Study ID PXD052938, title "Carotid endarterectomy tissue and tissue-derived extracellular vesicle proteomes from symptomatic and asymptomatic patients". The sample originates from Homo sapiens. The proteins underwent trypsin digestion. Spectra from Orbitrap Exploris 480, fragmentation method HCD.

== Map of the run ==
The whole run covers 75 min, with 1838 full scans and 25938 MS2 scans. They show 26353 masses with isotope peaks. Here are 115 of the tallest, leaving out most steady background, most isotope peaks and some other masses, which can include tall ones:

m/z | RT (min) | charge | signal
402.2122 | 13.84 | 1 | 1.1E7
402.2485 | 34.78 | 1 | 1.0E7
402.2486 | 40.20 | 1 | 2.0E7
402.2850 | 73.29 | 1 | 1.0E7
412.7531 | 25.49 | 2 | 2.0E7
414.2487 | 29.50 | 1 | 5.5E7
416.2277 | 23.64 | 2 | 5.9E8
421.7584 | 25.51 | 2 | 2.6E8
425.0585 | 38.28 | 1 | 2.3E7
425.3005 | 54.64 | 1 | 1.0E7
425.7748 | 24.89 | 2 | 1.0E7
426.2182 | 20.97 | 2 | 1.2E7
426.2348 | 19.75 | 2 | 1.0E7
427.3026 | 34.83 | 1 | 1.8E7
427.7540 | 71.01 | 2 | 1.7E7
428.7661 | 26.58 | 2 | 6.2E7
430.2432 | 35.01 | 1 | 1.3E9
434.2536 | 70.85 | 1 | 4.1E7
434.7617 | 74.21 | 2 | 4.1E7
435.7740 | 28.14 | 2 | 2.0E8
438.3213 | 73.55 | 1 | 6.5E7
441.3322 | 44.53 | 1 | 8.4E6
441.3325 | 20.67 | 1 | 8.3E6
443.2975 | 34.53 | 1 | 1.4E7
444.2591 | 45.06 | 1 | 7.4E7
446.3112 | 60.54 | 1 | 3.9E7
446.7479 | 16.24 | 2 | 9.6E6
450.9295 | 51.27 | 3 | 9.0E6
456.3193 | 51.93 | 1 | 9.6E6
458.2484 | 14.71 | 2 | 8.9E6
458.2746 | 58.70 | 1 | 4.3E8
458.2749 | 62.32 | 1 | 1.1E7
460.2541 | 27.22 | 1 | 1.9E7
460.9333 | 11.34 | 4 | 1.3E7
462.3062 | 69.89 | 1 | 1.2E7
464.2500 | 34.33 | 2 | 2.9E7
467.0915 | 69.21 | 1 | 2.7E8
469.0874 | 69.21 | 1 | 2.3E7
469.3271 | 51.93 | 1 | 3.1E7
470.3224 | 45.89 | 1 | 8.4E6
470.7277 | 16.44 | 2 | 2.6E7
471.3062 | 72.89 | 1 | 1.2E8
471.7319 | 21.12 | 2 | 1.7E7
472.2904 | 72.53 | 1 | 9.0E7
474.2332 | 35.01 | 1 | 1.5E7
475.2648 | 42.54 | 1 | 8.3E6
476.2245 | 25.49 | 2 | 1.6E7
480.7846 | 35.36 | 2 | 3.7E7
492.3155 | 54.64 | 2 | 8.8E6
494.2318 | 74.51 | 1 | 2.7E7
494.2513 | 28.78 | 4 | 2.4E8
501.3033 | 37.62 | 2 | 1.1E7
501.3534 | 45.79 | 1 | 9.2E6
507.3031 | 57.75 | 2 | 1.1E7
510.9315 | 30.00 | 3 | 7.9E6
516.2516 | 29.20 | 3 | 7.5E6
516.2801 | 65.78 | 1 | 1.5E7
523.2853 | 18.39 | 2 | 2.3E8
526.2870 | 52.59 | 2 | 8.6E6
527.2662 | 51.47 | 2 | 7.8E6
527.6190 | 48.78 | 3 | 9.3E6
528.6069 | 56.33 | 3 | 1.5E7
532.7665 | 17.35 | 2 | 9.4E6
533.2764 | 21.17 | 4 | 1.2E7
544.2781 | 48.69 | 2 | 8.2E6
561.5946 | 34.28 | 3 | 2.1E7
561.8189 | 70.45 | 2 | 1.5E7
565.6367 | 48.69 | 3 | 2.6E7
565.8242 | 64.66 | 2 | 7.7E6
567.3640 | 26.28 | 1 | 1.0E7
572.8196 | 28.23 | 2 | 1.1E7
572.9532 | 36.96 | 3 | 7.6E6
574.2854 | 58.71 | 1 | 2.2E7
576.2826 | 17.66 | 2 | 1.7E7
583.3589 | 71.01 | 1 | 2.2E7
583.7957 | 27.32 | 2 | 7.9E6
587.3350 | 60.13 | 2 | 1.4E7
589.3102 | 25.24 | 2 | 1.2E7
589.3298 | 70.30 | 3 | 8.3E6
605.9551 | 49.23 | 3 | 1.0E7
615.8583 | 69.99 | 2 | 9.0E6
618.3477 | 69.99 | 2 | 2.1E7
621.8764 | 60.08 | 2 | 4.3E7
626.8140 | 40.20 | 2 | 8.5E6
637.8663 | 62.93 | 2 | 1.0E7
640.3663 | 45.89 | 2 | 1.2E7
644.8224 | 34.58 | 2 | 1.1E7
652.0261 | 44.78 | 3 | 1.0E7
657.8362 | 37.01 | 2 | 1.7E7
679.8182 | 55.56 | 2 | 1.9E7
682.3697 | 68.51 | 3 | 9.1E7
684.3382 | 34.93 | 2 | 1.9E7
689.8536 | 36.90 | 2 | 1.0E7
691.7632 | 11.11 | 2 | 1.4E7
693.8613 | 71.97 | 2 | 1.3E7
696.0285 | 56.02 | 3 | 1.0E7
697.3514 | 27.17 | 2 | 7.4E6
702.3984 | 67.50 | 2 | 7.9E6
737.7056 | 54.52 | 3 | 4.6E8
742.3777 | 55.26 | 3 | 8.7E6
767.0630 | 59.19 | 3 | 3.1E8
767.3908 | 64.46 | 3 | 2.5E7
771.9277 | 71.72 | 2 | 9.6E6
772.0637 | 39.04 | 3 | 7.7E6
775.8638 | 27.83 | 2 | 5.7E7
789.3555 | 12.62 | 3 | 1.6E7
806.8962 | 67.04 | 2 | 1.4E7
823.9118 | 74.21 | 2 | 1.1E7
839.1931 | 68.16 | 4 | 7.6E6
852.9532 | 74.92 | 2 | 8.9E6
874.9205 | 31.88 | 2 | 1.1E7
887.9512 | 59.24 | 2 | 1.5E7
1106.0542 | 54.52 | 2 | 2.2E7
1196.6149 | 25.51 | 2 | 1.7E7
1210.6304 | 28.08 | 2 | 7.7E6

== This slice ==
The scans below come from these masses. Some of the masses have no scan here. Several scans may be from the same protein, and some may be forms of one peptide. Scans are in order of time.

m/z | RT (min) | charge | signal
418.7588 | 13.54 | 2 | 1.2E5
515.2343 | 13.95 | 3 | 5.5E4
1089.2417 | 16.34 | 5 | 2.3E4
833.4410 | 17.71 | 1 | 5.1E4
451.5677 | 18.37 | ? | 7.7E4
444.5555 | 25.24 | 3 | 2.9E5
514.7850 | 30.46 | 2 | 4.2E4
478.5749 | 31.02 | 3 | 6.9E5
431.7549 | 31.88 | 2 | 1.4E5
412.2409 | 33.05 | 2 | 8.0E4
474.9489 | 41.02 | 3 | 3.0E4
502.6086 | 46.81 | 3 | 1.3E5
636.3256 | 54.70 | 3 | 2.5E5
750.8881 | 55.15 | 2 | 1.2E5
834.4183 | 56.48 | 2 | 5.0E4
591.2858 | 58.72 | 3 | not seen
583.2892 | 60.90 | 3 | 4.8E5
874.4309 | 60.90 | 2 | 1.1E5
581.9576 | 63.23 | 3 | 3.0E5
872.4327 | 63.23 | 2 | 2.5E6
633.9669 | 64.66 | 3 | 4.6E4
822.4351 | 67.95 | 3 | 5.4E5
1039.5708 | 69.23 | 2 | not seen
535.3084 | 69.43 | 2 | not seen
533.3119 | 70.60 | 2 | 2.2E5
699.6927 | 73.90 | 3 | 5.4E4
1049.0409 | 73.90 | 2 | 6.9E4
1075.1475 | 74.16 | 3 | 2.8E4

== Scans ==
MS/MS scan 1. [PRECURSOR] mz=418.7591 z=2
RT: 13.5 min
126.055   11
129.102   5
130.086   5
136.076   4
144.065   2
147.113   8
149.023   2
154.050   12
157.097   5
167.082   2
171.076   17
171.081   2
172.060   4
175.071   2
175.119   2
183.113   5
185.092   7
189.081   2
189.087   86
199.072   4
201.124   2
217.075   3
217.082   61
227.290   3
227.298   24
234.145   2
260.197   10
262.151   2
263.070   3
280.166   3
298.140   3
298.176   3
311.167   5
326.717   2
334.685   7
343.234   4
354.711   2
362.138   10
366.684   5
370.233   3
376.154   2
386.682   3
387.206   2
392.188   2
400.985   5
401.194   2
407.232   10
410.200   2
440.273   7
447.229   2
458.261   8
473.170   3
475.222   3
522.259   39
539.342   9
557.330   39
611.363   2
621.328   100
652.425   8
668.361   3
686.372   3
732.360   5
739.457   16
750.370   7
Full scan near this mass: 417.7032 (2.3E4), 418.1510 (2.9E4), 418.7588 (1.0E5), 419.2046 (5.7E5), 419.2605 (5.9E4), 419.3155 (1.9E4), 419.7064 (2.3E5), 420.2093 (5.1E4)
Hits:
* (ac)-AAHLVKR (confidence 0.25)
* other (confidence 0.75)
From: FAST kinase domain-containing protein 4 (TBRG4, Q969Z0), if the peptide is right
Fragment annotation:
* 157.097 = a2
* 167.082 = b2-H2O
* 175.119 = y1
* 185.092 = b2
* 326.717 = y5^2
* 652.425 = y5

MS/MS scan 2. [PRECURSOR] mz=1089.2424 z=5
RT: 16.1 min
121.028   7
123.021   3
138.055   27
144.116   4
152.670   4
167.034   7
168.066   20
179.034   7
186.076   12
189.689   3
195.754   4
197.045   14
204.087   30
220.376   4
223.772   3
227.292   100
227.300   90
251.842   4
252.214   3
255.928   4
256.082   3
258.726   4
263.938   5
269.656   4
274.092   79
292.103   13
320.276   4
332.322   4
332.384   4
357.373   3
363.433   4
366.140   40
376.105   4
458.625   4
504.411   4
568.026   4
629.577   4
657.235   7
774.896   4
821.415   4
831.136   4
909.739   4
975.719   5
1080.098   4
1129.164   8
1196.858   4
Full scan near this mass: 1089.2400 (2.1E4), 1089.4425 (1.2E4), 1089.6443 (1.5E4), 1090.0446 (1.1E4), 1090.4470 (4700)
Hits: no peptide assigned

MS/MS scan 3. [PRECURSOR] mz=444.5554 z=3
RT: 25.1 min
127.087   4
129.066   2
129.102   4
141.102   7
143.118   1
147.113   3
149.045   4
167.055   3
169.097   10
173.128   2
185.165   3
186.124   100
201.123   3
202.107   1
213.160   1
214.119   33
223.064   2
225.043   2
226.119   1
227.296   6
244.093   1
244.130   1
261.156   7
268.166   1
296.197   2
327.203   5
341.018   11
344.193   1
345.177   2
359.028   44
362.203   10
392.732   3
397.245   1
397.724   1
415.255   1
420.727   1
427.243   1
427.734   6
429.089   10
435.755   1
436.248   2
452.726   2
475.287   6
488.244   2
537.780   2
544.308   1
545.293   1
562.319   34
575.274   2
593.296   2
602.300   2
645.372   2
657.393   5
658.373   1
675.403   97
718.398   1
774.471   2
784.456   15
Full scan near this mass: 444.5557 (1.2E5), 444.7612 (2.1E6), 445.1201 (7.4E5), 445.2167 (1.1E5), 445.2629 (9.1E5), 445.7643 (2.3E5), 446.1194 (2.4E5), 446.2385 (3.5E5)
Hits:
* GAEVAHFM(ox)NALR (confidence 0.90)
From: 5'-nucleotidase (NT5E, P21589)
Fragment annotation:
* 129.066 = b2
* 420.727 = y7-CH4SO^2
* 452.726 = y7^2
* 488.244 = y8^2
* 537.780 = y9^2
* 593.296 = y10-H2O^2
* 602.300 = y10^2
Further peaks fit a co-eluting peptide: NVLSLTNK, charge 2, m/z 444.76; its peaks: y1 147.113, b2 214.119, y2 261.156, b3 327.203, y3 362.203, y4 475.287, y5 562.319, y6 675.403, y7 774.471

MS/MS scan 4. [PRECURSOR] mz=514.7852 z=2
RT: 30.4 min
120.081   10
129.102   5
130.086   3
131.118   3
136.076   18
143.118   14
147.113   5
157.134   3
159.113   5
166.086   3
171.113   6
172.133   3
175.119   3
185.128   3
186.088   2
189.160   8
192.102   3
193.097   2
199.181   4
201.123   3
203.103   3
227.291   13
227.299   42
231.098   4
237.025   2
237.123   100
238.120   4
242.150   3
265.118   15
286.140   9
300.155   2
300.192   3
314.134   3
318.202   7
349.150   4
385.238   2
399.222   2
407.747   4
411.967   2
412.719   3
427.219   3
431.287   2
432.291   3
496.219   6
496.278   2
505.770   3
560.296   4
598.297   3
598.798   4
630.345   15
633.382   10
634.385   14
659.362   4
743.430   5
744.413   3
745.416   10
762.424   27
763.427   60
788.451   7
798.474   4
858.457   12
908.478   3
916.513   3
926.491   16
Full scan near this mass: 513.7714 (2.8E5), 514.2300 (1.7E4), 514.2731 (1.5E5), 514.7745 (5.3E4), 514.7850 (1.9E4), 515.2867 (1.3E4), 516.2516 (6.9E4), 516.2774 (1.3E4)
Hits:
* AVDLPAVSEK (confidence 0.75)
* other (confidence 0.25)
From: Pyruvate kinase PKM (PKM, P14618), if the peptide is right
Fragment annotation:
* 129.102 = y1-H2O
* 130.086 = y1-NH3
* 143.118 = a2
* 147.113 = y1
* 171.113 = b2
* 286.140 = b3
* 399.222 = b4
* 496.278 = b5
* 630.345 = y6
* 743.430 = y7
* 858.457 = y8

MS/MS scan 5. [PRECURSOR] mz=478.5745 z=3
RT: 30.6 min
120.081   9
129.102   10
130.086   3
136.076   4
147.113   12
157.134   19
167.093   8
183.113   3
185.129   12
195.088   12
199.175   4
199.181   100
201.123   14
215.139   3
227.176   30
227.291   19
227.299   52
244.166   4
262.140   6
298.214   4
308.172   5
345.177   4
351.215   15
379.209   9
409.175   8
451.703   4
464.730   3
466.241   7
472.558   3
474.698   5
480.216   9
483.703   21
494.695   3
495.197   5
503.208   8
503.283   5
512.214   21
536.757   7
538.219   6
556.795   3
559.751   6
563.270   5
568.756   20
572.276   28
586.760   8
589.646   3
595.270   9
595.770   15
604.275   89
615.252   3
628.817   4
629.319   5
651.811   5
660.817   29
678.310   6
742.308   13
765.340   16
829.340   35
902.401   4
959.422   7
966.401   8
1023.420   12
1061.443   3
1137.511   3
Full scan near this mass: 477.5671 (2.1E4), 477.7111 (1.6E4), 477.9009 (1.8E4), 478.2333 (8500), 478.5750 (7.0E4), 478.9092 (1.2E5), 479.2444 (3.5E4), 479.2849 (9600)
Hits:
* IIALGHSGFEM(ox)DK (confidence 0.99)
From: 5'-nucleotidase (NT5E, P21589)
Fragment annotation:
* 120.081 = imm(F)
* 129.102 = y1-H2O
* 130.086 = y1-NH3
* 147.113 = y1
* 157.134 = IA-CO internal
* 167.093 = GH-CO internal
* 185.129 = IA internal
* 195.088 = GH internal
* 199.181 = a2
* 227.176 = b2
* 262.140 = y2
* 298.214 = b3
* 308.172 = LGH internal
* 345.177 = y3-CH4SO
* 379.209 = ALGH internal
* 409.175 = y3
* 451.703 = y8-CH4SO^2
* 474.698 = y8-H2O^2
* 480.216 = y9-CH4SO^2
* 483.703 = y8^2
* 503.208 = y9-H2O^2
* 512.214 = y9^2
* 536.757 = y10-CH4SO^2
* 538.219 = y4
* 559.751 = y10-H2O^2
* 568.756 = y10^2
* 572.276 = y11-CH4SO^2
* 595.270 = y11-H2O^2
* 604.275 = y11^2
* 628.817 = y12-CH4SO^2
* 629.319 = y12-CH4SO^2 isotope
* 651.811 = y12-H2O^2
* 660.817 = y12^2
* 678.310 = y6-CH4SO
* 742.308 = y6
* 765.340 = y7-CH4SO
* 829.340 = y7
* 902.401 = y8-CH4SO
* 959.422 = y9-CH4SO
* 966.401 = y8
* 1023.420 = y9

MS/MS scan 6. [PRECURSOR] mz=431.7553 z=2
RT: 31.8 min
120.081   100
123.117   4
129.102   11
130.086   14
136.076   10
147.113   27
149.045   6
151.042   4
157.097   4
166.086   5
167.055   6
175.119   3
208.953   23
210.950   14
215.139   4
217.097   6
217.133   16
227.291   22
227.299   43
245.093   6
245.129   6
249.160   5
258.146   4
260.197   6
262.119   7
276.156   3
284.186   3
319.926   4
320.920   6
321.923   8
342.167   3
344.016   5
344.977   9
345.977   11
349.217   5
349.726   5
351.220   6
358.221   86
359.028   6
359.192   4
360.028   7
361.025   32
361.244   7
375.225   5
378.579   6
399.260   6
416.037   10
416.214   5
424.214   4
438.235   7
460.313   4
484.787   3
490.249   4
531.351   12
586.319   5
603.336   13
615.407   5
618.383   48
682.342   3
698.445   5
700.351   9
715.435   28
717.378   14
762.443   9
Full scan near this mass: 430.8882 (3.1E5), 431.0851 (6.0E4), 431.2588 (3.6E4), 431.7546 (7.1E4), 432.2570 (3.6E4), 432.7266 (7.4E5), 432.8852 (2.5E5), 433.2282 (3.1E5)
Hits:
* FPSAVTIK (confidence 0.99)
From: Voltage-dependent calcium channel subunit alpha-2/delta-1 (CACNA2D1, P54289)
Fragment annotation:
* 120.081 = imm(F)
* 129.102 = y1-H2O
* 130.086 = y1-NH3
* 147.113 = y1
* 215.139 = TI internal
* 217.133 = a2
* 245.129 = b2
* 258.146 = SAV internal
* 260.197 = y2
* 349.217 = y7-H2O^2
* 358.221 = y7^2
* 359.192 = SAVT internal
* 361.244 = y3
* 460.313 = y4
* 531.351 = y5
* 618.383 = y6
* 715.435 = y7

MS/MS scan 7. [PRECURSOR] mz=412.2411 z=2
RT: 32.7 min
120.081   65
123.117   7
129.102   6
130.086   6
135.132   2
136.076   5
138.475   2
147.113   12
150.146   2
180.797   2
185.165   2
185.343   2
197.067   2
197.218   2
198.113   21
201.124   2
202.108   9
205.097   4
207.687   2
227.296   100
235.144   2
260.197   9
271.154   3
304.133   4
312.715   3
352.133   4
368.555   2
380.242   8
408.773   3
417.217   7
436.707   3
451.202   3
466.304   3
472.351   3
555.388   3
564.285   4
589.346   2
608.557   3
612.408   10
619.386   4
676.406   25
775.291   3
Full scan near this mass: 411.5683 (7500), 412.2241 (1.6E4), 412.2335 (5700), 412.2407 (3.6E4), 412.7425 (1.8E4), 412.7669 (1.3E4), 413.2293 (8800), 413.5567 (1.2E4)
Hits:
* FGM(ox)VLLK (confidence 0.99)
From: Coiled-coil domain-containing protein 80 (CCDC80, Q76M96)
Fragment annotation:
* 120.081 = imm(F)
* 129.102 = y1-H2O
* 130.086 = y1-NH3
* 147.113 = y1
* 205.097 = b2
* 260.197 = y2
* 304.133 = GM(ox)V internal
* 352.133 = b3
* 380.242 = parent-CH4SO^2
* 417.217 = GM(ox)VL internal
* 451.202 = b4
* 472.351 = y4
* 555.388 = y5-CH4SO
* 564.285 = b5
* 612.408 = y6-CH4SO
* 619.386 = y5
* 676.406 = y6

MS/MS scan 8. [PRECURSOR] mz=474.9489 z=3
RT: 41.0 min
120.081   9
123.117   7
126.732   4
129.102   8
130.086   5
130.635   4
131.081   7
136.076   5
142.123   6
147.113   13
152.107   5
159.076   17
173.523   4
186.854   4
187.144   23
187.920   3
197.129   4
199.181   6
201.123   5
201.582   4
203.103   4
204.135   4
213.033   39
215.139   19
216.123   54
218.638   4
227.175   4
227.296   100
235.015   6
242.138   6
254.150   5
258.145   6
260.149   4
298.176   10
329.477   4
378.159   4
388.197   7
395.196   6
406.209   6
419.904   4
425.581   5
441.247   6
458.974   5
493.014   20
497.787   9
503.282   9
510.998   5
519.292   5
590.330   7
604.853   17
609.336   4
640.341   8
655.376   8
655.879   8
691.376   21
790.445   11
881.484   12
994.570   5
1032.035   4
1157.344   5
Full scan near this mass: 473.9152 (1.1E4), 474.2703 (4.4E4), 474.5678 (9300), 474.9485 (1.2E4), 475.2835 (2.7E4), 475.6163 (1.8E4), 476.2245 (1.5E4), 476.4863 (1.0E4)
Hits:
* LTTLLLQHN(deam)QIK (confidence 0.75)
* LTTLLLQHNQ(deam)IK (confidence 0.20)
The doubt is over which residue is modified.
From: Leucine-rich repeat-containing protein 17 (LRRC17, Q8N6Y2)
Fragment annotation for the leading candidate:
* 129.102 = y1-H2O
* 130.086 = y1-NH3
* 147.113 = y1
* 187.144 = a2
* 197.129 = b2-H2O
* 215.139 = b2
* 298.176 = b3-H2O
* 441.247 = y7^2
* 497.787 = y8^2
* 503.282 = y4
* 604.853 = y10^2
* 640.341 = y5
* 655.376 = y11^2
* 655.879 = y11^2 isotope
* 881.484 = y7
* 994.570 = y8

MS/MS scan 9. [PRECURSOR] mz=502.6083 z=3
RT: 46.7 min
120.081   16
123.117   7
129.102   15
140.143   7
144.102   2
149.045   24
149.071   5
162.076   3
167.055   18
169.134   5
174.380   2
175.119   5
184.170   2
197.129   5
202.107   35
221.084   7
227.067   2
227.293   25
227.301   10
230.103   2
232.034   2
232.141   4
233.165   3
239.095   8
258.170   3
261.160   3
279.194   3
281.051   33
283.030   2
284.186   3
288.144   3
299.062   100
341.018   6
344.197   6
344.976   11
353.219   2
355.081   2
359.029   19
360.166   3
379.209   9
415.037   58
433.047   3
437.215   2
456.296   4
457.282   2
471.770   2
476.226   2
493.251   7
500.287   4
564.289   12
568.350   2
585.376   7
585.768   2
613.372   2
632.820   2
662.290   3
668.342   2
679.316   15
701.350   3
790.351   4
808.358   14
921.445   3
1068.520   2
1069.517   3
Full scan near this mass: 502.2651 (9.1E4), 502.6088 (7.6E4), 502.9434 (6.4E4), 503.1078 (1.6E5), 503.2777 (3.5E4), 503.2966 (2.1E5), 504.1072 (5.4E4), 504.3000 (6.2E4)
Hits:
* IKPVFIEDANFGR (confidence 0.99)
From: Voltage-dependent calcium channel subunit alpha-2/delta-1 (CACNA2D1, P54289)
Fragment annotation:
* 120.081 = imm(F)
* 175.119 = y1
* 232.141 = y2
* 284.186 = b5-H2O^2
* 379.209 = y3
* 471.770 = b8^2
* 476.226 = y4-NH3
* 493.251 = y4
* 564.289 = y5
* 568.350 = b5-NH3
* 585.376 = b5
* 632.820 = y11^2
* 662.290 = y6-NH3
* 679.316 = y6
* 790.351 = y7-H2O
* 808.358 = y7
* 921.445 = y8
* 1068.520 = y9

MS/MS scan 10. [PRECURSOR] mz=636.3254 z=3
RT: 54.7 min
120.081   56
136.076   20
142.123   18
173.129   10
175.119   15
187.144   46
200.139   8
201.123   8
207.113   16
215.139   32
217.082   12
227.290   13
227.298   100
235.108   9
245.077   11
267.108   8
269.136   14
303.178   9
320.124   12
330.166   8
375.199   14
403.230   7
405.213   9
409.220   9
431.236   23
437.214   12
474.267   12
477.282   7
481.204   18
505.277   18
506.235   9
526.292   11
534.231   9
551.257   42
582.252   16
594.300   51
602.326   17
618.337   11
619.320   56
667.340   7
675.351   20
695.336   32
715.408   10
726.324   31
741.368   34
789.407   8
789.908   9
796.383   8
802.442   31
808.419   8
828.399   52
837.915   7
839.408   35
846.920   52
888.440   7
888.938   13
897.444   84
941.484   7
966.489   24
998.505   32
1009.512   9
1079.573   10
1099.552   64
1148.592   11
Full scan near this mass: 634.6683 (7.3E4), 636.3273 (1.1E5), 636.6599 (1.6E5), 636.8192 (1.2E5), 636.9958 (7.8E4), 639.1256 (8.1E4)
Hits:
* ITDVEHITGLSFYQQR (confidence 0.99)
From: Ectonucleotide pyrophosphatase/phosphodiesterase family member 1 (ENPP1, P22413)
Fragment annotation:
* 120.081 = imm(F)
* 136.076 = imm(Y)
* 173.129 = LS-CO internal
* 175.119 = y1
* 187.144 = a2
* 201.123 = LS internal
* 207.113 = SF-CO internal
* 215.139 = b2
* 217.082 = TD internal
* 235.108 = SF internal
* 267.108 = EH internal
* 303.178 = y2
* 330.166 = b3
* 405.213 = GLSF internal
* 409.220 = HITG internal
* 431.236 = y3
* 481.204 = DVEH internal
* 594.300 = y4
* 667.340 = a6
* 675.351 = y11^2
* 695.336 = b6
* 741.368 = y5
* 789.407 = y13^2
* 789.908 = y13^2 isotope
* 808.419 = b7
* 828.399 = y6
* 837.915 = y14-H2O^2
* 846.920 = y14^2
* 888.440 = y15-H2O^2
* 888.938 = y15-NH3^2
* 897.444 = y15^2
* 941.484 = y7
* 966.489 = b9
* 998.505 = y8
* 1079.573 = b10
* 1099.552 = y9
* 1148.592 = b11-H2O

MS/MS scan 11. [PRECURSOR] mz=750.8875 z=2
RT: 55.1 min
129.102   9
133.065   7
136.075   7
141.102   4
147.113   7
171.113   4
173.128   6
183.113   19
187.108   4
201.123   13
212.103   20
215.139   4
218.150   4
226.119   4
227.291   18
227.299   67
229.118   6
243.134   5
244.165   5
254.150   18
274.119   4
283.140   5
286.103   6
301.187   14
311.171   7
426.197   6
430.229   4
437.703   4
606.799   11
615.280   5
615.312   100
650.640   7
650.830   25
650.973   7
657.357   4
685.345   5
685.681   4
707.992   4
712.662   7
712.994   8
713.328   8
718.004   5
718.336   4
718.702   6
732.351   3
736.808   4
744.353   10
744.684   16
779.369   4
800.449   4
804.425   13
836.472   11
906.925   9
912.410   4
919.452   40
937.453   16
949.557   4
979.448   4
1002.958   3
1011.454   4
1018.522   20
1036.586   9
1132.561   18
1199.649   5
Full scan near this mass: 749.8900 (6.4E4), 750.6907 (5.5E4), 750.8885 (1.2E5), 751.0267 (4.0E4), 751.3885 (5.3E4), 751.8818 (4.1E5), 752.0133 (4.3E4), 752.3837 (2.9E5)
Hits:
* ISAPNVDFNLEGPK (confidence 0.99)
From: Neuroblast differentiation-associated protein AHNAK (AHNAK, Q09666)
Fragment annotation:
* 129.102 = y1-H2O
* 147.113 = y1
* 173.128 = a2
* 183.113 = b2-H2O
* 201.123 = b2
* 212.103 = PN internal
* 215.139 = LE-CO internal
* 243.134 = LE internal
* 244.165 = y2
* 254.150 = b3-H2O
* 283.140 = APN internal
* 301.187 = y3
* 311.171 = PNV internal
* 426.197 = PNVD internal
* 430.229 = y4
* 606.799 = y11-NH3^2
* 615.312 = y11^2
* 650.830 = y12^2
* 657.357 = y6
* 685.345 = y13-H2O^2
* 804.425 = y7
* 919.452 = y8
* 1018.522 = y9
* 1132.561 = y10

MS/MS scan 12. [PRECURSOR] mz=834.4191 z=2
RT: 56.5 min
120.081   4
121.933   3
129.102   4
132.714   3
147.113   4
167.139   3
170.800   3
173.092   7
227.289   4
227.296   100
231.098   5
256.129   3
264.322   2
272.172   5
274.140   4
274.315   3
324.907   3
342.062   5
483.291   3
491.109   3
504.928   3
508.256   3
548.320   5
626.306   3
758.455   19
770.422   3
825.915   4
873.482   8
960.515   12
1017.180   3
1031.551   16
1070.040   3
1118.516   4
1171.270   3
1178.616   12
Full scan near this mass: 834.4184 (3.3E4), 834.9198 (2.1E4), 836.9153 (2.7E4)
Hits:
* TATESFASDPILYRP (confidence 0.99)
From: Pyruvate kinase PKM (PKM, P14618)
Fragment annotation:
* 120.081 = imm(F)
* 173.092 = b2
* 256.129 = b3-H2O
* 272.172 = y2
* 274.140 = b3
* 548.320 = y4
* 758.455 = y6
* 873.482 = y7
* 960.515 = y8
* 1031.551 = y9
* 1178.616 = y10

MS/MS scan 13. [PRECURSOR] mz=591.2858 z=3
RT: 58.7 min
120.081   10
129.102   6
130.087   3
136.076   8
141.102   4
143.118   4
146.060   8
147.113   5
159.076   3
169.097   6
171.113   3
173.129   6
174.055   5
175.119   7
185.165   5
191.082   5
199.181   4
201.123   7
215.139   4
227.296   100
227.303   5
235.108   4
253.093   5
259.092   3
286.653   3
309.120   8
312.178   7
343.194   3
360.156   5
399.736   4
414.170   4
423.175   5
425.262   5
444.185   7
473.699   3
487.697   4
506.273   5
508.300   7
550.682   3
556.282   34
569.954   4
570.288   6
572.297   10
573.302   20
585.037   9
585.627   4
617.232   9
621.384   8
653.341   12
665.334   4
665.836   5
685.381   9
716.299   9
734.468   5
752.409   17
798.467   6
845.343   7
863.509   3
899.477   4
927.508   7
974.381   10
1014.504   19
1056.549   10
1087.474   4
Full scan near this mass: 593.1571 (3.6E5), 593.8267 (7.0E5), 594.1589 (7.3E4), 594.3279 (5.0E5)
Hits:
* HDSSW(kyn)VEELLM(ox)LHR (confidence 0.85)
* other (confidence 0.15)
From: Ectonucleotide pyrophosphatase/phosphodiesterase family member 1 (ENPP1, P22413)
Fragment annotation:
* 175.119 = y1
* 253.093 = b2
* 286.653 = y4^2
* 309.120 = b5^2
* 312.178 = y2
* 343.194 = y5^2
* 399.736 = y6^2
* 414.170 = b7-H2O^2
* 423.175 = b7^2
* 425.262 = y3
* 487.697 = b8^2
* 508.300 = y4-CH4SO
* 569.954 = parent-CH4SO^3
* 570.288 = parent-CH4SO^3 isotope
* 572.297 = y4
* 617.232 = b5
* 621.384 = y5-CH4SO
* 685.381 = y5
* 716.299 = b6
* 734.468 = y6-CH4SO
* 798.467 = y6
* 845.343 = b7
* 863.509 = y7-CH4SO
* 927.508 = y7
* 974.381 = b8
* 1056.549 = y8
* 1087.474 = b9

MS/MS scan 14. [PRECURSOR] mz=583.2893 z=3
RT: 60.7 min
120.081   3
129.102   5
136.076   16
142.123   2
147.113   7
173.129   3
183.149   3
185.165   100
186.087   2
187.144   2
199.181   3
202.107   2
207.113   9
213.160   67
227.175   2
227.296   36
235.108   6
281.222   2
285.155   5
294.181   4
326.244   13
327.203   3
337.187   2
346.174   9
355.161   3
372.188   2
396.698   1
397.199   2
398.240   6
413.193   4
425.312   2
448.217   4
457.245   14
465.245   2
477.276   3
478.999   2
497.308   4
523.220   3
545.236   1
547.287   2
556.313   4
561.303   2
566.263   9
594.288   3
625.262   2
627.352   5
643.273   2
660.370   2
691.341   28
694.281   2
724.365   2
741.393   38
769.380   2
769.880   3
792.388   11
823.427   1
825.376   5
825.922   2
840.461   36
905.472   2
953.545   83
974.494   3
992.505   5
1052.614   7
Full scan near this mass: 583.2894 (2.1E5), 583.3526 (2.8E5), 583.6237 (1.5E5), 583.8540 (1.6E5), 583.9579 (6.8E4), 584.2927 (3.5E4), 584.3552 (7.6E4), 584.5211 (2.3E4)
Hits:
* YAASSYLSLTPEQW(kyn)K (confidence 0.90)
From: Immunoglobulin lambda-1 light chain (P0DOX8) (or a close relative)
Fragment annotation:
* 129.102 = y1-H2O
* 136.076 = imm(Y)
* 147.113 = y1
* 207.113 = a2
* 235.108 = b2
* 337.187 = y2
* 346.174 = y5^2
* 396.698 = y6^2
* 448.217 = y3-NH3
* 465.245 = y3
* 594.288 = y4
* 625.262 = b6-H2O
* 643.273 = b6
* 691.341 = y5
* 792.388 = y6
* 825.376 = b8-H2O
* 905.472 = y7
* 974.494 = y8-H2O
* 992.505 = y8

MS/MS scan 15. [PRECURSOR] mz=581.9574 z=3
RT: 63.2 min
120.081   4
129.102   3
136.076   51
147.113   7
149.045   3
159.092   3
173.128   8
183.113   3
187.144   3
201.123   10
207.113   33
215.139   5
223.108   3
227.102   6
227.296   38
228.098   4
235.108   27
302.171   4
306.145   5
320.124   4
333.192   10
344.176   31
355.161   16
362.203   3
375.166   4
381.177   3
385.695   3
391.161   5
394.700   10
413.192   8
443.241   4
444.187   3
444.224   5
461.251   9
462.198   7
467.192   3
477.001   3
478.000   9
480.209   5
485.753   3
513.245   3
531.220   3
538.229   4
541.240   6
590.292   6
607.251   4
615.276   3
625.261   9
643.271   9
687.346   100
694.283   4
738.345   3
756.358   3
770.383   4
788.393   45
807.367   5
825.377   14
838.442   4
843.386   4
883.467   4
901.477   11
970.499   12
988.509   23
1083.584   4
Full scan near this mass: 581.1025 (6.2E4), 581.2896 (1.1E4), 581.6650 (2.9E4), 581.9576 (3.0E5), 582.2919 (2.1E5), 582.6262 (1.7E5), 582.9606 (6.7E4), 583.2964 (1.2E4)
Compared with scan 14, this peptide measures about 4.00 Da lighter. Shared peaks include scan 14's b2, b6 and y1. Moved by the same mass, divided by the ion's charge: scan 14's y2 to 333.192, y3 to 461.251, y4 to 590.292, y5 to 687.346, y5^2 to 344.176.
Hits:
* YAASSYLSLTPEQWK (confidence 0.99)
From: Immunoglobulin lambda-1 light chain (P0DOX8) (or a close relative)
Fragment annotation:
* 129.102 = y1-H2O
* 136.076 = imm(Y)
* 147.113 = y1
* 159.092 = imm(W)
* 173.128 = LS-CO internal
* 183.113 = LS-H2O internal
* 187.144 = LT-CO internal
* 201.123 = LS internal
* 207.113 = a2
* 215.139 = LT internal
* 227.102 = PE internal
* 235.108 = b2
* 302.171 = SLT internal
* 306.145 = b3
* 333.192 = y2
* 344.176 = y5^2
* 355.161 = PEQ internal
* 375.166 = b4-H2O
* 385.695 = y6-H2O^2
* 394.700 = y6^2
* 443.241 = y3-H2O
* 444.187 = EQW internal
* 444.224 = y3-NH3
* 461.251 = y3
* 462.198 = b5-H2O
* 480.209 = b5
* 485.753 = y8-H2O^2
* 541.240 = PEQW internal
* 590.292 = y4
* 615.276 = a6
* 625.261 = b6-H2O
* 643.271 = b6
* 687.346 = y5
* 738.345 = b7-H2O
* 756.358 = b7
* 770.383 = y6-H2O
* 788.393 = y6
* 825.377 = b8-H2O
* 843.386 = b8
* 883.467 = y7-H2O
* 901.477 = y7
* 970.499 = y8-H2O
* 988.509 = y8
* 1083.584 = y9-H2O

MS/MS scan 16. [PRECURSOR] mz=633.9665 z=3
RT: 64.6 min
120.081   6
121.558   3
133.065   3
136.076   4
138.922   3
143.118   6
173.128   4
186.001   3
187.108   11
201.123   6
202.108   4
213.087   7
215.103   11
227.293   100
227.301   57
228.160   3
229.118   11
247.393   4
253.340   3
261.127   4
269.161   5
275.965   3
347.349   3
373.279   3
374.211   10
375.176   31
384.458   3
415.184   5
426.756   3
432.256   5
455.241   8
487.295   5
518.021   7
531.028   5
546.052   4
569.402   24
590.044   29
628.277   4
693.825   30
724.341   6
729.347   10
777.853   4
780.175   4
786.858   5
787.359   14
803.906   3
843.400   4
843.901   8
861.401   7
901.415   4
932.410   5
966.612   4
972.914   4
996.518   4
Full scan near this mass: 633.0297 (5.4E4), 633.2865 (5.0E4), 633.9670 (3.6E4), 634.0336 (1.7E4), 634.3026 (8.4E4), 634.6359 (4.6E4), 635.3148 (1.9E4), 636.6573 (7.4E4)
Hits:
* VDIDAPDVDVHGPDWHL (confidence 0.99)
From: Neuroblast differentiation-associated protein AHNAK (AHNAK, Q09666)
Fragment annotation:
* 187.108 = a2
* 215.103 = b2
* 269.161 = y2
* 455.241 = y3
* 693.825 = y12^2
* 724.341 = y6
* 729.347 = y13^2
* 777.853 = y14-H2O^2
* 786.858 = y14^2
* 843.400 = y15^2
* 861.401 = y7

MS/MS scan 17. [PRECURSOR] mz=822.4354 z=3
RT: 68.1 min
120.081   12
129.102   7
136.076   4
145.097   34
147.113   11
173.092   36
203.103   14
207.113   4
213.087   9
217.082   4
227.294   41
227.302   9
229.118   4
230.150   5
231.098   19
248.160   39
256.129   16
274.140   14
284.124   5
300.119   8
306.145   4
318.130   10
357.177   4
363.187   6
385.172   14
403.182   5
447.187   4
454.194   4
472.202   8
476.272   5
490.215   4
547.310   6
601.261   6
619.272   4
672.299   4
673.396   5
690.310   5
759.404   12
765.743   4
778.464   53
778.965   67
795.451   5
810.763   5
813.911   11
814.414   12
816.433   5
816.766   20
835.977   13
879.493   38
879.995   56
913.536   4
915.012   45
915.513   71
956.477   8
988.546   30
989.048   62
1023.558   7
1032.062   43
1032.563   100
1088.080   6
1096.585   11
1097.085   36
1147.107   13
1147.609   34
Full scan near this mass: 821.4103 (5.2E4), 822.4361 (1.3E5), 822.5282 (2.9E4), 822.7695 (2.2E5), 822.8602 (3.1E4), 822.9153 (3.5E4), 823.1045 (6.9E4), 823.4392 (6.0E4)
Hits:
* TATESFASDPILYRPVAVALDTK (confidence 0.99)
From: Pyruvate kinase PKM (PKM, P14618)
Fragment annotation:
* 120.081 = imm(F)
* 129.102 = y1-H2O
* 136.076 = imm(Y)
* 145.097 = a2
* 147.113 = y1
* 173.092 = b2
* 203.103 = TE-CO internal
* 213.087 = DP internal
* 217.082 = ES internal
* 229.118 = LD internal
* 230.150 = y2-H2O
* 231.098 = TE internal
* 248.160 = y2
* 256.129 = b3-H2O
* 274.140 = b3
* 300.119 = SDP internal
* 306.145 = SFA internal
* 318.130 = TES internal
* 363.187 = y3
* 385.172 = b4-H2O
* 403.182 = b4
* 472.202 = b5-H2O
* 476.272 = y4
* 490.215 = b5
* 547.310 = y5
* 619.272 = b6-H2O
* 673.396 = y12^2
* 690.310 = b7-H2O
* 778.464 = y14^2
* 778.965 = y14^2 isotope
* 816.433 = parent-H2O^3
* 816.766 = parent-NH3^3
* 835.977 = y15^2
* 879.493 = y16^2
* 879.995 = y16^2 isotope
* 913.536 = y9
* 915.012 = y17^2
* 915.513 = y17^2 isotope
* 988.546 = y18^2
* 989.048 = y18^2 isotope
* 1023.558 = y19-NH3^2
* 1032.062 = y19^2
* 1032.563 = y19^2 isotope
* 1088.080 = y20-NH3^2
* 1096.585 = y20^2
* 1147.107 = y21^2
* 1147.609 = y21^2 isotope

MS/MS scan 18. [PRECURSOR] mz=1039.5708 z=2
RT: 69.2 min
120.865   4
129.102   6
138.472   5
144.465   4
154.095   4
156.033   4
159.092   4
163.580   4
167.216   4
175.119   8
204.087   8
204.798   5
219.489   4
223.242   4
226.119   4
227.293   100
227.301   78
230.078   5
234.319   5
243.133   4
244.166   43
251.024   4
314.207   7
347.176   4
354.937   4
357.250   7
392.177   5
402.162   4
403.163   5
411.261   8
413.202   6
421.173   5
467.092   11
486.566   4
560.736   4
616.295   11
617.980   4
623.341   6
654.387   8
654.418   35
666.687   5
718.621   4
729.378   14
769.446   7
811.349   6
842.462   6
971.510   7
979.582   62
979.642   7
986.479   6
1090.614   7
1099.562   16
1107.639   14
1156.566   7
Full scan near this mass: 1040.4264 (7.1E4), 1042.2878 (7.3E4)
Hits:
* ITSEGQILEQPLDPSLIPK (confidence 0.99)
From: Coiled-coil domain-containing protein 80 (CCDC80, Q76M96)
Fragment annotation:
* 129.102 = y1-H2O
* 244.166 = y2
* 314.207 = SLI internal
* 357.250 = y3
* 402.162 = SEGQ internal
* 411.261 = PSLI internal
* 413.202 = b4-H2O
* 616.295 = b6
* 623.341 = PLDPSL internal
* 654.418 = y6
* 729.378 = b7
* 769.446 = y7
* 842.462 = b8
* 971.510 = b9
* 979.582 = y9
* 1090.614 = y10-NH3
* 1099.562 = b10
* 1107.639 = y10

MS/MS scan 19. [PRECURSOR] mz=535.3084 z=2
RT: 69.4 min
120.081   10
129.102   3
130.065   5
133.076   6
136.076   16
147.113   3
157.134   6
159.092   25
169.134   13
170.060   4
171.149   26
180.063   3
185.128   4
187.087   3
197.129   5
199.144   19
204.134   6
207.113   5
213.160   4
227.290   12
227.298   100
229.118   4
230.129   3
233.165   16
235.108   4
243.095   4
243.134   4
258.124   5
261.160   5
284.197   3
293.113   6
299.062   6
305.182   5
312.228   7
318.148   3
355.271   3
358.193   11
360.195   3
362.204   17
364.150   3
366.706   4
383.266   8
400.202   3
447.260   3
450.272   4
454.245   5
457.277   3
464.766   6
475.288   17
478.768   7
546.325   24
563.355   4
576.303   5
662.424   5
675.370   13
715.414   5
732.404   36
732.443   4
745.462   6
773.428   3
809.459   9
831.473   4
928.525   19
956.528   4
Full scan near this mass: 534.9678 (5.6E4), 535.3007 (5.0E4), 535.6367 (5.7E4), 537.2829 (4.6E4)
Hits:
* LFM(ox)VLW(kyn)LK (confidence 0.75)
* other (confidence 0.25)
From: Chloride intracellular channel protein 1 (CLIC1, O00299), if the peptide is right
Fragment annotation:
* 120.081 = imm(F)
* 129.102 = y1-H2O
* 147.113 = y1
* 159.092 = imm(W)
* 233.165 = a2
* 261.160 = b2
* 450.272 = y3
* 478.768 = y7^2
* 546.325 = y4-NH3
* 563.355 = y4
* 662.424 = y5
* 745.462 = y6-CH4SO
* 809.459 = y6
* 956.528 = y7

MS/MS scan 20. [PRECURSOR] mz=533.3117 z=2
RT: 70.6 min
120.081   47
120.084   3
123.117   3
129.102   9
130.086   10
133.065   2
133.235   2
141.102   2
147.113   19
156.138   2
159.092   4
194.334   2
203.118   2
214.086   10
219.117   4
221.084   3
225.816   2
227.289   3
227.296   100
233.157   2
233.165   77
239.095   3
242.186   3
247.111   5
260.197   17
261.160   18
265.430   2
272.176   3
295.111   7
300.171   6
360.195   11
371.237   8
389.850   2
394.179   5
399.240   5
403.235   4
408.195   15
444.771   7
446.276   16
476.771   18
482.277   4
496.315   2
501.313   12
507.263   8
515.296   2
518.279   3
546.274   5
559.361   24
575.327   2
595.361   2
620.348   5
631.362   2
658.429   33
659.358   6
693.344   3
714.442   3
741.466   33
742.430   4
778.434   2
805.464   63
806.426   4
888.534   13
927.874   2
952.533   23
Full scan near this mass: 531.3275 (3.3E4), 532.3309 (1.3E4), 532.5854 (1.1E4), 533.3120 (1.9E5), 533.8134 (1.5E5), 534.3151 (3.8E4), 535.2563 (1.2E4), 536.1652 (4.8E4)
Hits:
* LFM(ox)VLWLK (confidence 0.99)
From: Chloride intracellular channel protein 1 (CLIC1, O00299)
Fragment annotation:
* 120.081 = imm(F)
* 129.102 = y1-H2O
* 130.086 = y1-NH3
* 147.113 = y1
* 159.092 = imm(W)
* 219.117 = M(ox)V-CO internal
* 233.165 = a2
* 242.186 = y2-H2O
* 247.111 = M(ox)V internal
* 260.197 = y2
* 261.160 = b2
* 272.176 = LW-CO internal
* 295.111 = FM(ox) internal
* 300.171 = LW internal
* 360.195 = M(ox)VL internal
* 371.237 = y6-CH4SO^2
* 394.179 = FM(ox)V internal
* 399.240 = VLW internal
* 403.235 = y6^2
* 408.195 = b3
* 444.771 = y7-CH4SO^2
* 446.276 = y3
* 476.771 = y7^2
* 501.313 = parent-CH4SO^2
* 507.263 = b4
* 546.274 = M(ox)VLW internal
* 559.361 = y4
* 620.348 = b5
* 658.429 = y5
* 741.466 = y6-CH4SO
* 742.430 = b6-CH4SO
* 778.434 = a6
* 805.464 = y6
* 806.426 = b6
* 888.534 = y7-CH4SO
* 952.533 = y7

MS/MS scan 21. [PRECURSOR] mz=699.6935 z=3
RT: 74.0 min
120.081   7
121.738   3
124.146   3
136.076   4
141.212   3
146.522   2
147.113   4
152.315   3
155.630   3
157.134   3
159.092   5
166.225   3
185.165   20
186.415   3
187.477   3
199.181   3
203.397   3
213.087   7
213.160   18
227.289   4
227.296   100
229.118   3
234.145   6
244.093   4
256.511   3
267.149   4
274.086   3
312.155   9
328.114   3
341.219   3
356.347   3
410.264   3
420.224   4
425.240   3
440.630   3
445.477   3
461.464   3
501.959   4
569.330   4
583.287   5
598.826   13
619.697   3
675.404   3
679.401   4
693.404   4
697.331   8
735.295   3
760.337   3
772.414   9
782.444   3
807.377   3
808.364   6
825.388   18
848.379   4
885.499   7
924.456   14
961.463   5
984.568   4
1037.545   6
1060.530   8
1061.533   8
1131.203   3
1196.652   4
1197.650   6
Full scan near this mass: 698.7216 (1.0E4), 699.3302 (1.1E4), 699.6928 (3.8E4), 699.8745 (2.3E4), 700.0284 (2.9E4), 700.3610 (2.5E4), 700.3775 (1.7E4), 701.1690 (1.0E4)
Hits:
* VLLDAGFTNELVQNYWSK (confidence 0.99)
From: Voltage-dependent calcium channel subunit alpha-2/delta-1 (CACNA2D1, P54289)
Fragment annotation:
* 120.081 = imm(F)
* 136.076 = imm(Y)
* 147.113 = y1
* 159.092 = imm(W)
* 185.165 = a2
* 213.160 = b2
* 234.145 = y2
* 244.093 = DAG internal
* 341.219 = LVQ internal
* 420.224 = y3
* 569.330 = b6
* 583.287 = y4
* 697.331 = y5
* 807.377 = y6-H2O
* 808.364 = y6-NH3
* 825.388 = y6
* 924.456 = y7
* 1037.545 = y8
* 1060.530 = b10
* 1061.533 = b10 isotope

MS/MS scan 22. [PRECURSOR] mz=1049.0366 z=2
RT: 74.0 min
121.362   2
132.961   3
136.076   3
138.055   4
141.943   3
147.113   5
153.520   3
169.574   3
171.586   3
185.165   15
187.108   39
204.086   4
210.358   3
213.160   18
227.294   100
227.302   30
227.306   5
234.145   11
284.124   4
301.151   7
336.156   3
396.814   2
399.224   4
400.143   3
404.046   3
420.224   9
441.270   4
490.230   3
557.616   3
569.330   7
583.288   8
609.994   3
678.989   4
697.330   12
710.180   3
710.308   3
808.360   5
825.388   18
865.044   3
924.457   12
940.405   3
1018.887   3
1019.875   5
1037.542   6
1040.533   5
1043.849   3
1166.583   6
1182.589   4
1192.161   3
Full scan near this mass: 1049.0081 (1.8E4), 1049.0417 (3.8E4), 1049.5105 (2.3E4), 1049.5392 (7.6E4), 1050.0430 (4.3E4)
Same neutral mass as scan 21, at another charge and at about the same time. Shared peaks include scan 21's y1, y2, y3, y4, y5, y6, y7 and y8.
Hits:
* VLLDAGFTNELVQNYWSK (confidence 0.99)
From: Voltage-dependent calcium channel subunit alpha-2/delta-1 (CACNA2D1, P54289)
Fragment annotation:
* 136.076 = imm(Y)
* 147.113 = y1
* 185.165 = a2
* 213.160 = b2
* 234.145 = y2
* 420.224 = y3
* 441.270 = b4
* 569.330 = b6
* 583.288 = y4
* 697.330 = y5
* 808.360 = y6-NH3
* 825.388 = y6
* 924.457 = y7
* 1037.542 = y8
* 1166.583 = y9

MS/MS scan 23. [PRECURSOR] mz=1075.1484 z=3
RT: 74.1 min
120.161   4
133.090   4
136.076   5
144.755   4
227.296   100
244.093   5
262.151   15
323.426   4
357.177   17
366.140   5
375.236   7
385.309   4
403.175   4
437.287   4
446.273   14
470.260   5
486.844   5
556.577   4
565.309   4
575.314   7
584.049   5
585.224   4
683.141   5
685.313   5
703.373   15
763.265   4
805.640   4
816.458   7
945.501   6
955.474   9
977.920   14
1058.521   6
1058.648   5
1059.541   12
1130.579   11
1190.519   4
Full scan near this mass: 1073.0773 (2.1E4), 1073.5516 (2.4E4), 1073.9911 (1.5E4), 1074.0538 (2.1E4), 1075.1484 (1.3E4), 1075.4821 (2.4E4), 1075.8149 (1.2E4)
Hits:
* IDQIEDLQDQLEDM(ox)M(ox)EDANEIQEALSR (confidence 0.90)
From: Charged multivesicular body protein 5 (CHMP5, Q9NZZ3)
Fragment annotation:
* 262.151 = y2
* 357.177 = b3
* 375.236 = y3
* 446.273 = y4
* 470.260 = b4
* 575.314 = y5
* 703.373 = y6
* 816.458 = y7
* 945.501 = y8
* 955.474 = b8
* 1059.541 = y9
* 1130.579 = y10

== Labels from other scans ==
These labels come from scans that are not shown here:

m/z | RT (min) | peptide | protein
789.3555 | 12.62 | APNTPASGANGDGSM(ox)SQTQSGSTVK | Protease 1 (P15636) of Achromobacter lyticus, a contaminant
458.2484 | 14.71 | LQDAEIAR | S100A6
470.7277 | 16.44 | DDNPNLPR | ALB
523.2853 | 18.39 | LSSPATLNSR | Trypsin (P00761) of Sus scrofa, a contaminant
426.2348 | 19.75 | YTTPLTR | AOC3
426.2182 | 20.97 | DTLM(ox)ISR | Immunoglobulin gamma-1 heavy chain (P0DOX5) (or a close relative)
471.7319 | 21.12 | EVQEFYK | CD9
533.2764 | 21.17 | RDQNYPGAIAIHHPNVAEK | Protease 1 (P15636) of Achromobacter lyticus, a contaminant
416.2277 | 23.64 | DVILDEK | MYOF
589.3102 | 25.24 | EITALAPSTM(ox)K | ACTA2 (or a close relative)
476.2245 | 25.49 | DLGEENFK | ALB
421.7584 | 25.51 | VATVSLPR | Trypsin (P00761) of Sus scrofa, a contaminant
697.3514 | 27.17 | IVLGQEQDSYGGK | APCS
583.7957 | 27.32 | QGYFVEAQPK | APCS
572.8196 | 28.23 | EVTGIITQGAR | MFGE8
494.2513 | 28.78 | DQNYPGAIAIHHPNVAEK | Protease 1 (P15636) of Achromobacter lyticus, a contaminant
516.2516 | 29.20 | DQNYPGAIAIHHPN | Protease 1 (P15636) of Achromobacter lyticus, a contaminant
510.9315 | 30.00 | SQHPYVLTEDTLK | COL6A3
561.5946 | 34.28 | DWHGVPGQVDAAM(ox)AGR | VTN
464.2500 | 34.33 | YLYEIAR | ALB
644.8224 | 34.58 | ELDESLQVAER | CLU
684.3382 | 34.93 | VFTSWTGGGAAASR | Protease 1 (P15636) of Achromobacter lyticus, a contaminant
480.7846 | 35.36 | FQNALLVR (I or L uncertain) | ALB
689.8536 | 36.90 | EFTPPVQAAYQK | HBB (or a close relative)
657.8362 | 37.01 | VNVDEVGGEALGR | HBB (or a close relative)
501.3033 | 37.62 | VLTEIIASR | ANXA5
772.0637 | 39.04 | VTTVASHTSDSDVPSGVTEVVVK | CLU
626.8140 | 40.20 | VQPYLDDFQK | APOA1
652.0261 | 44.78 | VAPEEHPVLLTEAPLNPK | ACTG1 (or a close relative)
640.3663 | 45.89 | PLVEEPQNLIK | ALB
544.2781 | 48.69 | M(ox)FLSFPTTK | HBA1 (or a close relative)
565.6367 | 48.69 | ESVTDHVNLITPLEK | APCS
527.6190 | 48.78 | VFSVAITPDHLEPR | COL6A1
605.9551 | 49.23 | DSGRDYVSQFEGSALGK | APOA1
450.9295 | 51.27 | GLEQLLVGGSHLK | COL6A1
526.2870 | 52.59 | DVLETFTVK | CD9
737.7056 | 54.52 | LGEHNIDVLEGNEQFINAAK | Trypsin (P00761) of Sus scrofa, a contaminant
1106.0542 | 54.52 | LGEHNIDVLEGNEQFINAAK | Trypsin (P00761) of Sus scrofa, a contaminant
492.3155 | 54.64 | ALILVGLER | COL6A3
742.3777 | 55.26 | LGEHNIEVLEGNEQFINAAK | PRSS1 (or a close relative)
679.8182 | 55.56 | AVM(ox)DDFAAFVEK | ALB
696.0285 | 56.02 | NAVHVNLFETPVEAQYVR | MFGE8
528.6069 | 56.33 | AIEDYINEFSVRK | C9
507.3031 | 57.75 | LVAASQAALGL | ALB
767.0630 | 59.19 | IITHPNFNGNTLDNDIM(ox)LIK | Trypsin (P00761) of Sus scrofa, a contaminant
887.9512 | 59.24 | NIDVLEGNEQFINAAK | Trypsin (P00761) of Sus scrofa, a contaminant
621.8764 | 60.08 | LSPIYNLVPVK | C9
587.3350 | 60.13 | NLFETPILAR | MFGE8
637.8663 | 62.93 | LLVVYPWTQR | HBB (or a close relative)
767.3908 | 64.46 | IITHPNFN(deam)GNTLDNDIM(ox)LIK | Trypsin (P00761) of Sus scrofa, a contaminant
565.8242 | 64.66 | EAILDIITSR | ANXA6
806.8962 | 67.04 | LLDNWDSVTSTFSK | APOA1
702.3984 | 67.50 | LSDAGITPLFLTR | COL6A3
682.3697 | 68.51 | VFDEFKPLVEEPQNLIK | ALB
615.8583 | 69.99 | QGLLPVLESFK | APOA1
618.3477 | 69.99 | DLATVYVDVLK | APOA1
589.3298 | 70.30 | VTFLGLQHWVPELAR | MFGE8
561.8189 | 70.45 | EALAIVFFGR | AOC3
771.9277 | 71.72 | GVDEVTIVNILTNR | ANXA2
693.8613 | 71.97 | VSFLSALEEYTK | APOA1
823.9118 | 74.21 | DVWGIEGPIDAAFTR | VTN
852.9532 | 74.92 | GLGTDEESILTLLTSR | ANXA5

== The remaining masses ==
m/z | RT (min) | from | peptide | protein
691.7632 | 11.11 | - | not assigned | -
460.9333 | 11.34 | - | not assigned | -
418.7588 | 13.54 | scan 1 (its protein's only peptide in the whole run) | (ac)-AAHLVKR (only a guess) | TBRG4, if the peptide is right (rests on one peptide)
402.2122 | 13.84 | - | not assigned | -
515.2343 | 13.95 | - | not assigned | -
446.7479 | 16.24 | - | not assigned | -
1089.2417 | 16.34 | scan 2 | not assigned | -
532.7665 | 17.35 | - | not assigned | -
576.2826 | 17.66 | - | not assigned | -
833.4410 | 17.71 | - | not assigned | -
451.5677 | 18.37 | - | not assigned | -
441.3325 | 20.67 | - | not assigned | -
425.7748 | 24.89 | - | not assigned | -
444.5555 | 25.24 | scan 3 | GAEVAHFM(ox)NALR | NT5E
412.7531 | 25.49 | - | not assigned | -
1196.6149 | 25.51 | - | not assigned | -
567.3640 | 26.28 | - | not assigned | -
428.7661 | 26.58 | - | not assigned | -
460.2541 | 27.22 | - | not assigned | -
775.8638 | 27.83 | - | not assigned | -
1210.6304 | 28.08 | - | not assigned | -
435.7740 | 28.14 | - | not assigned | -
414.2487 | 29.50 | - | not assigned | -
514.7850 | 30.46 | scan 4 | AVDLPAVSEK (uncertain) | PKM, if the peptide is right
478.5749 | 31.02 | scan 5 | IIALGHSGFEM(ox)DK | NT5E
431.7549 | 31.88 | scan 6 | FPSAVTIK | CACNA2D1
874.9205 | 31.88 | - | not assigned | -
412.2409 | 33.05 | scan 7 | FGM(ox)VLLK | CCDC80
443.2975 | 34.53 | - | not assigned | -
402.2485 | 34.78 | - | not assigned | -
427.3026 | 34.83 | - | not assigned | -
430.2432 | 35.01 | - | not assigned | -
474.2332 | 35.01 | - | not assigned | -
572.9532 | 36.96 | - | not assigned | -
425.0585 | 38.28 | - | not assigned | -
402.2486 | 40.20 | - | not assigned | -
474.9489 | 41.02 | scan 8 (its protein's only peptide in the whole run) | LTTLLLQHN(deam)QIK (site uncertain) | LRRC17 (rests on one peptide)
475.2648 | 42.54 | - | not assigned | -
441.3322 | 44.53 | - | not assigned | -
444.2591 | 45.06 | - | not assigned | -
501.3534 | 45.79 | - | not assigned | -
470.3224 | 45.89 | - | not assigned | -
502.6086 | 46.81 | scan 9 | IKPVFIEDANFGR | CACNA2D1
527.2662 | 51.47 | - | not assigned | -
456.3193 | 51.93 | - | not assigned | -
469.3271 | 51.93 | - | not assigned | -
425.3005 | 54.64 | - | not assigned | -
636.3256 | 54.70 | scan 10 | ITDVEHITGLSFYQQR | ENPP1
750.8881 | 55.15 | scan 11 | ISAPNVDFNLEGPK | AHNAK
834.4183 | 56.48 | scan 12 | TATESFASDPILYRP | PKM
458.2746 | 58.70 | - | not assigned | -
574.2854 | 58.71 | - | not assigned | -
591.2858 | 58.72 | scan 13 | HDSSW(kyn)VEELLM(ox)LHR | ENPP1
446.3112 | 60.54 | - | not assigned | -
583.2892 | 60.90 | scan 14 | YAASSYLSLTPEQW(kyn)K | Immunoglobulin lambda-1 light chain (P0DOX8) (or a close relative)
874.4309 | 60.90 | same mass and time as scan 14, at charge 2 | YAASSYLSLTPEQW(kyn)K | Immunoglobulin lambda-1 light chain (P0DOX8) (or a close relative)
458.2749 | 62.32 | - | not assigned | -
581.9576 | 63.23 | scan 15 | YAASSYLSLTPEQWK | Immunoglobulin lambda-1 light chain (P0DOX8) (or a close relative)
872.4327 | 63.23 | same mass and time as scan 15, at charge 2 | YAASSYLSLTPEQWK | Immunoglobulin lambda-1 light chain (P0DOX8) (or a close relative)
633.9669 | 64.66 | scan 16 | VDIDAPDVDVHGPDWHL | AHNAK
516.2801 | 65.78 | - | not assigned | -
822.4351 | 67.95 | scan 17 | TATESFASDPILYRPVAVALDTK | PKM
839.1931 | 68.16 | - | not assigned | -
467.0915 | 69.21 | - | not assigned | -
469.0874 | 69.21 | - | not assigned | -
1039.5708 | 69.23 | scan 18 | ITSEGQILEQPLDPSLIPK | CCDC80
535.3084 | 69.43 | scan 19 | LFM(ox)VLW(kyn)LK (uncertain) | CLIC1, if the peptide is right
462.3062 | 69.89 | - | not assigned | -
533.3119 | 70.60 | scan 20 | LFM(ox)VLWLK | CLIC1
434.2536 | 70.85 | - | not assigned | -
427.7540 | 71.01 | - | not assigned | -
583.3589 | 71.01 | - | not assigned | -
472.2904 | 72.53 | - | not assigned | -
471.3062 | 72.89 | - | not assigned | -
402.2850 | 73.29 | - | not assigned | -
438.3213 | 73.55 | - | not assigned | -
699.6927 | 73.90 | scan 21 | VLLDAGFTNELVQNYWSK | CACNA2D1
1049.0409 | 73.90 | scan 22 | VLLDAGFTNELVQNYWSK | CACNA2D1
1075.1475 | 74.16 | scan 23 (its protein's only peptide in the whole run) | IDQIEDLQDQLEDM(ox)M(ox)EDANEIQEALSR | CHMP5 (rests on one peptide)
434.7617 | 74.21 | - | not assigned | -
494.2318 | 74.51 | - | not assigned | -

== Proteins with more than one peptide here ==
- Scans 3 and 5: 2 peptides of 5'-nucleotidase (NT5E, P21589). These scans cover residues 98-109 and 215-227 of its 574 residues.
- Scans 6, 9, 21 and 22: 3 peptides of Voltage-dependent calcium channel subunit alpha-2/delta-1 (CACNA2D1, P54289). These scans cover residues 27-34, 145-157 and 705-722 of its 1103 residues.
- Scans 7 and 18: 2 peptides of Coiled-coil domain-containing protein 80 (CCDC80, Q76M96). These scans cover residues 203-221 and 233-239 of its 950 residues.
- Scans 10 and 13: 2 peptides of Ectonucleotide pyrophosphatase/phosphodiesterase family member 1 (ENPP1, P22413). These scans cover residues 873-886 and 889-904 of its 925 residues.
- Scans 11 and 16: 2 peptides of Neuroblast differentiation-associated protein AHNAK (AHNAK, Q09666). These scans cover residues 731-747 and 5447-5460 of its 5890 residues.
- Scans 12 and 17: 2 peptides of Pyruvate kinase PKM (PKM, P14618). These scans cover residues 93-115 of its 531 residues. Scan 4 may belong here too.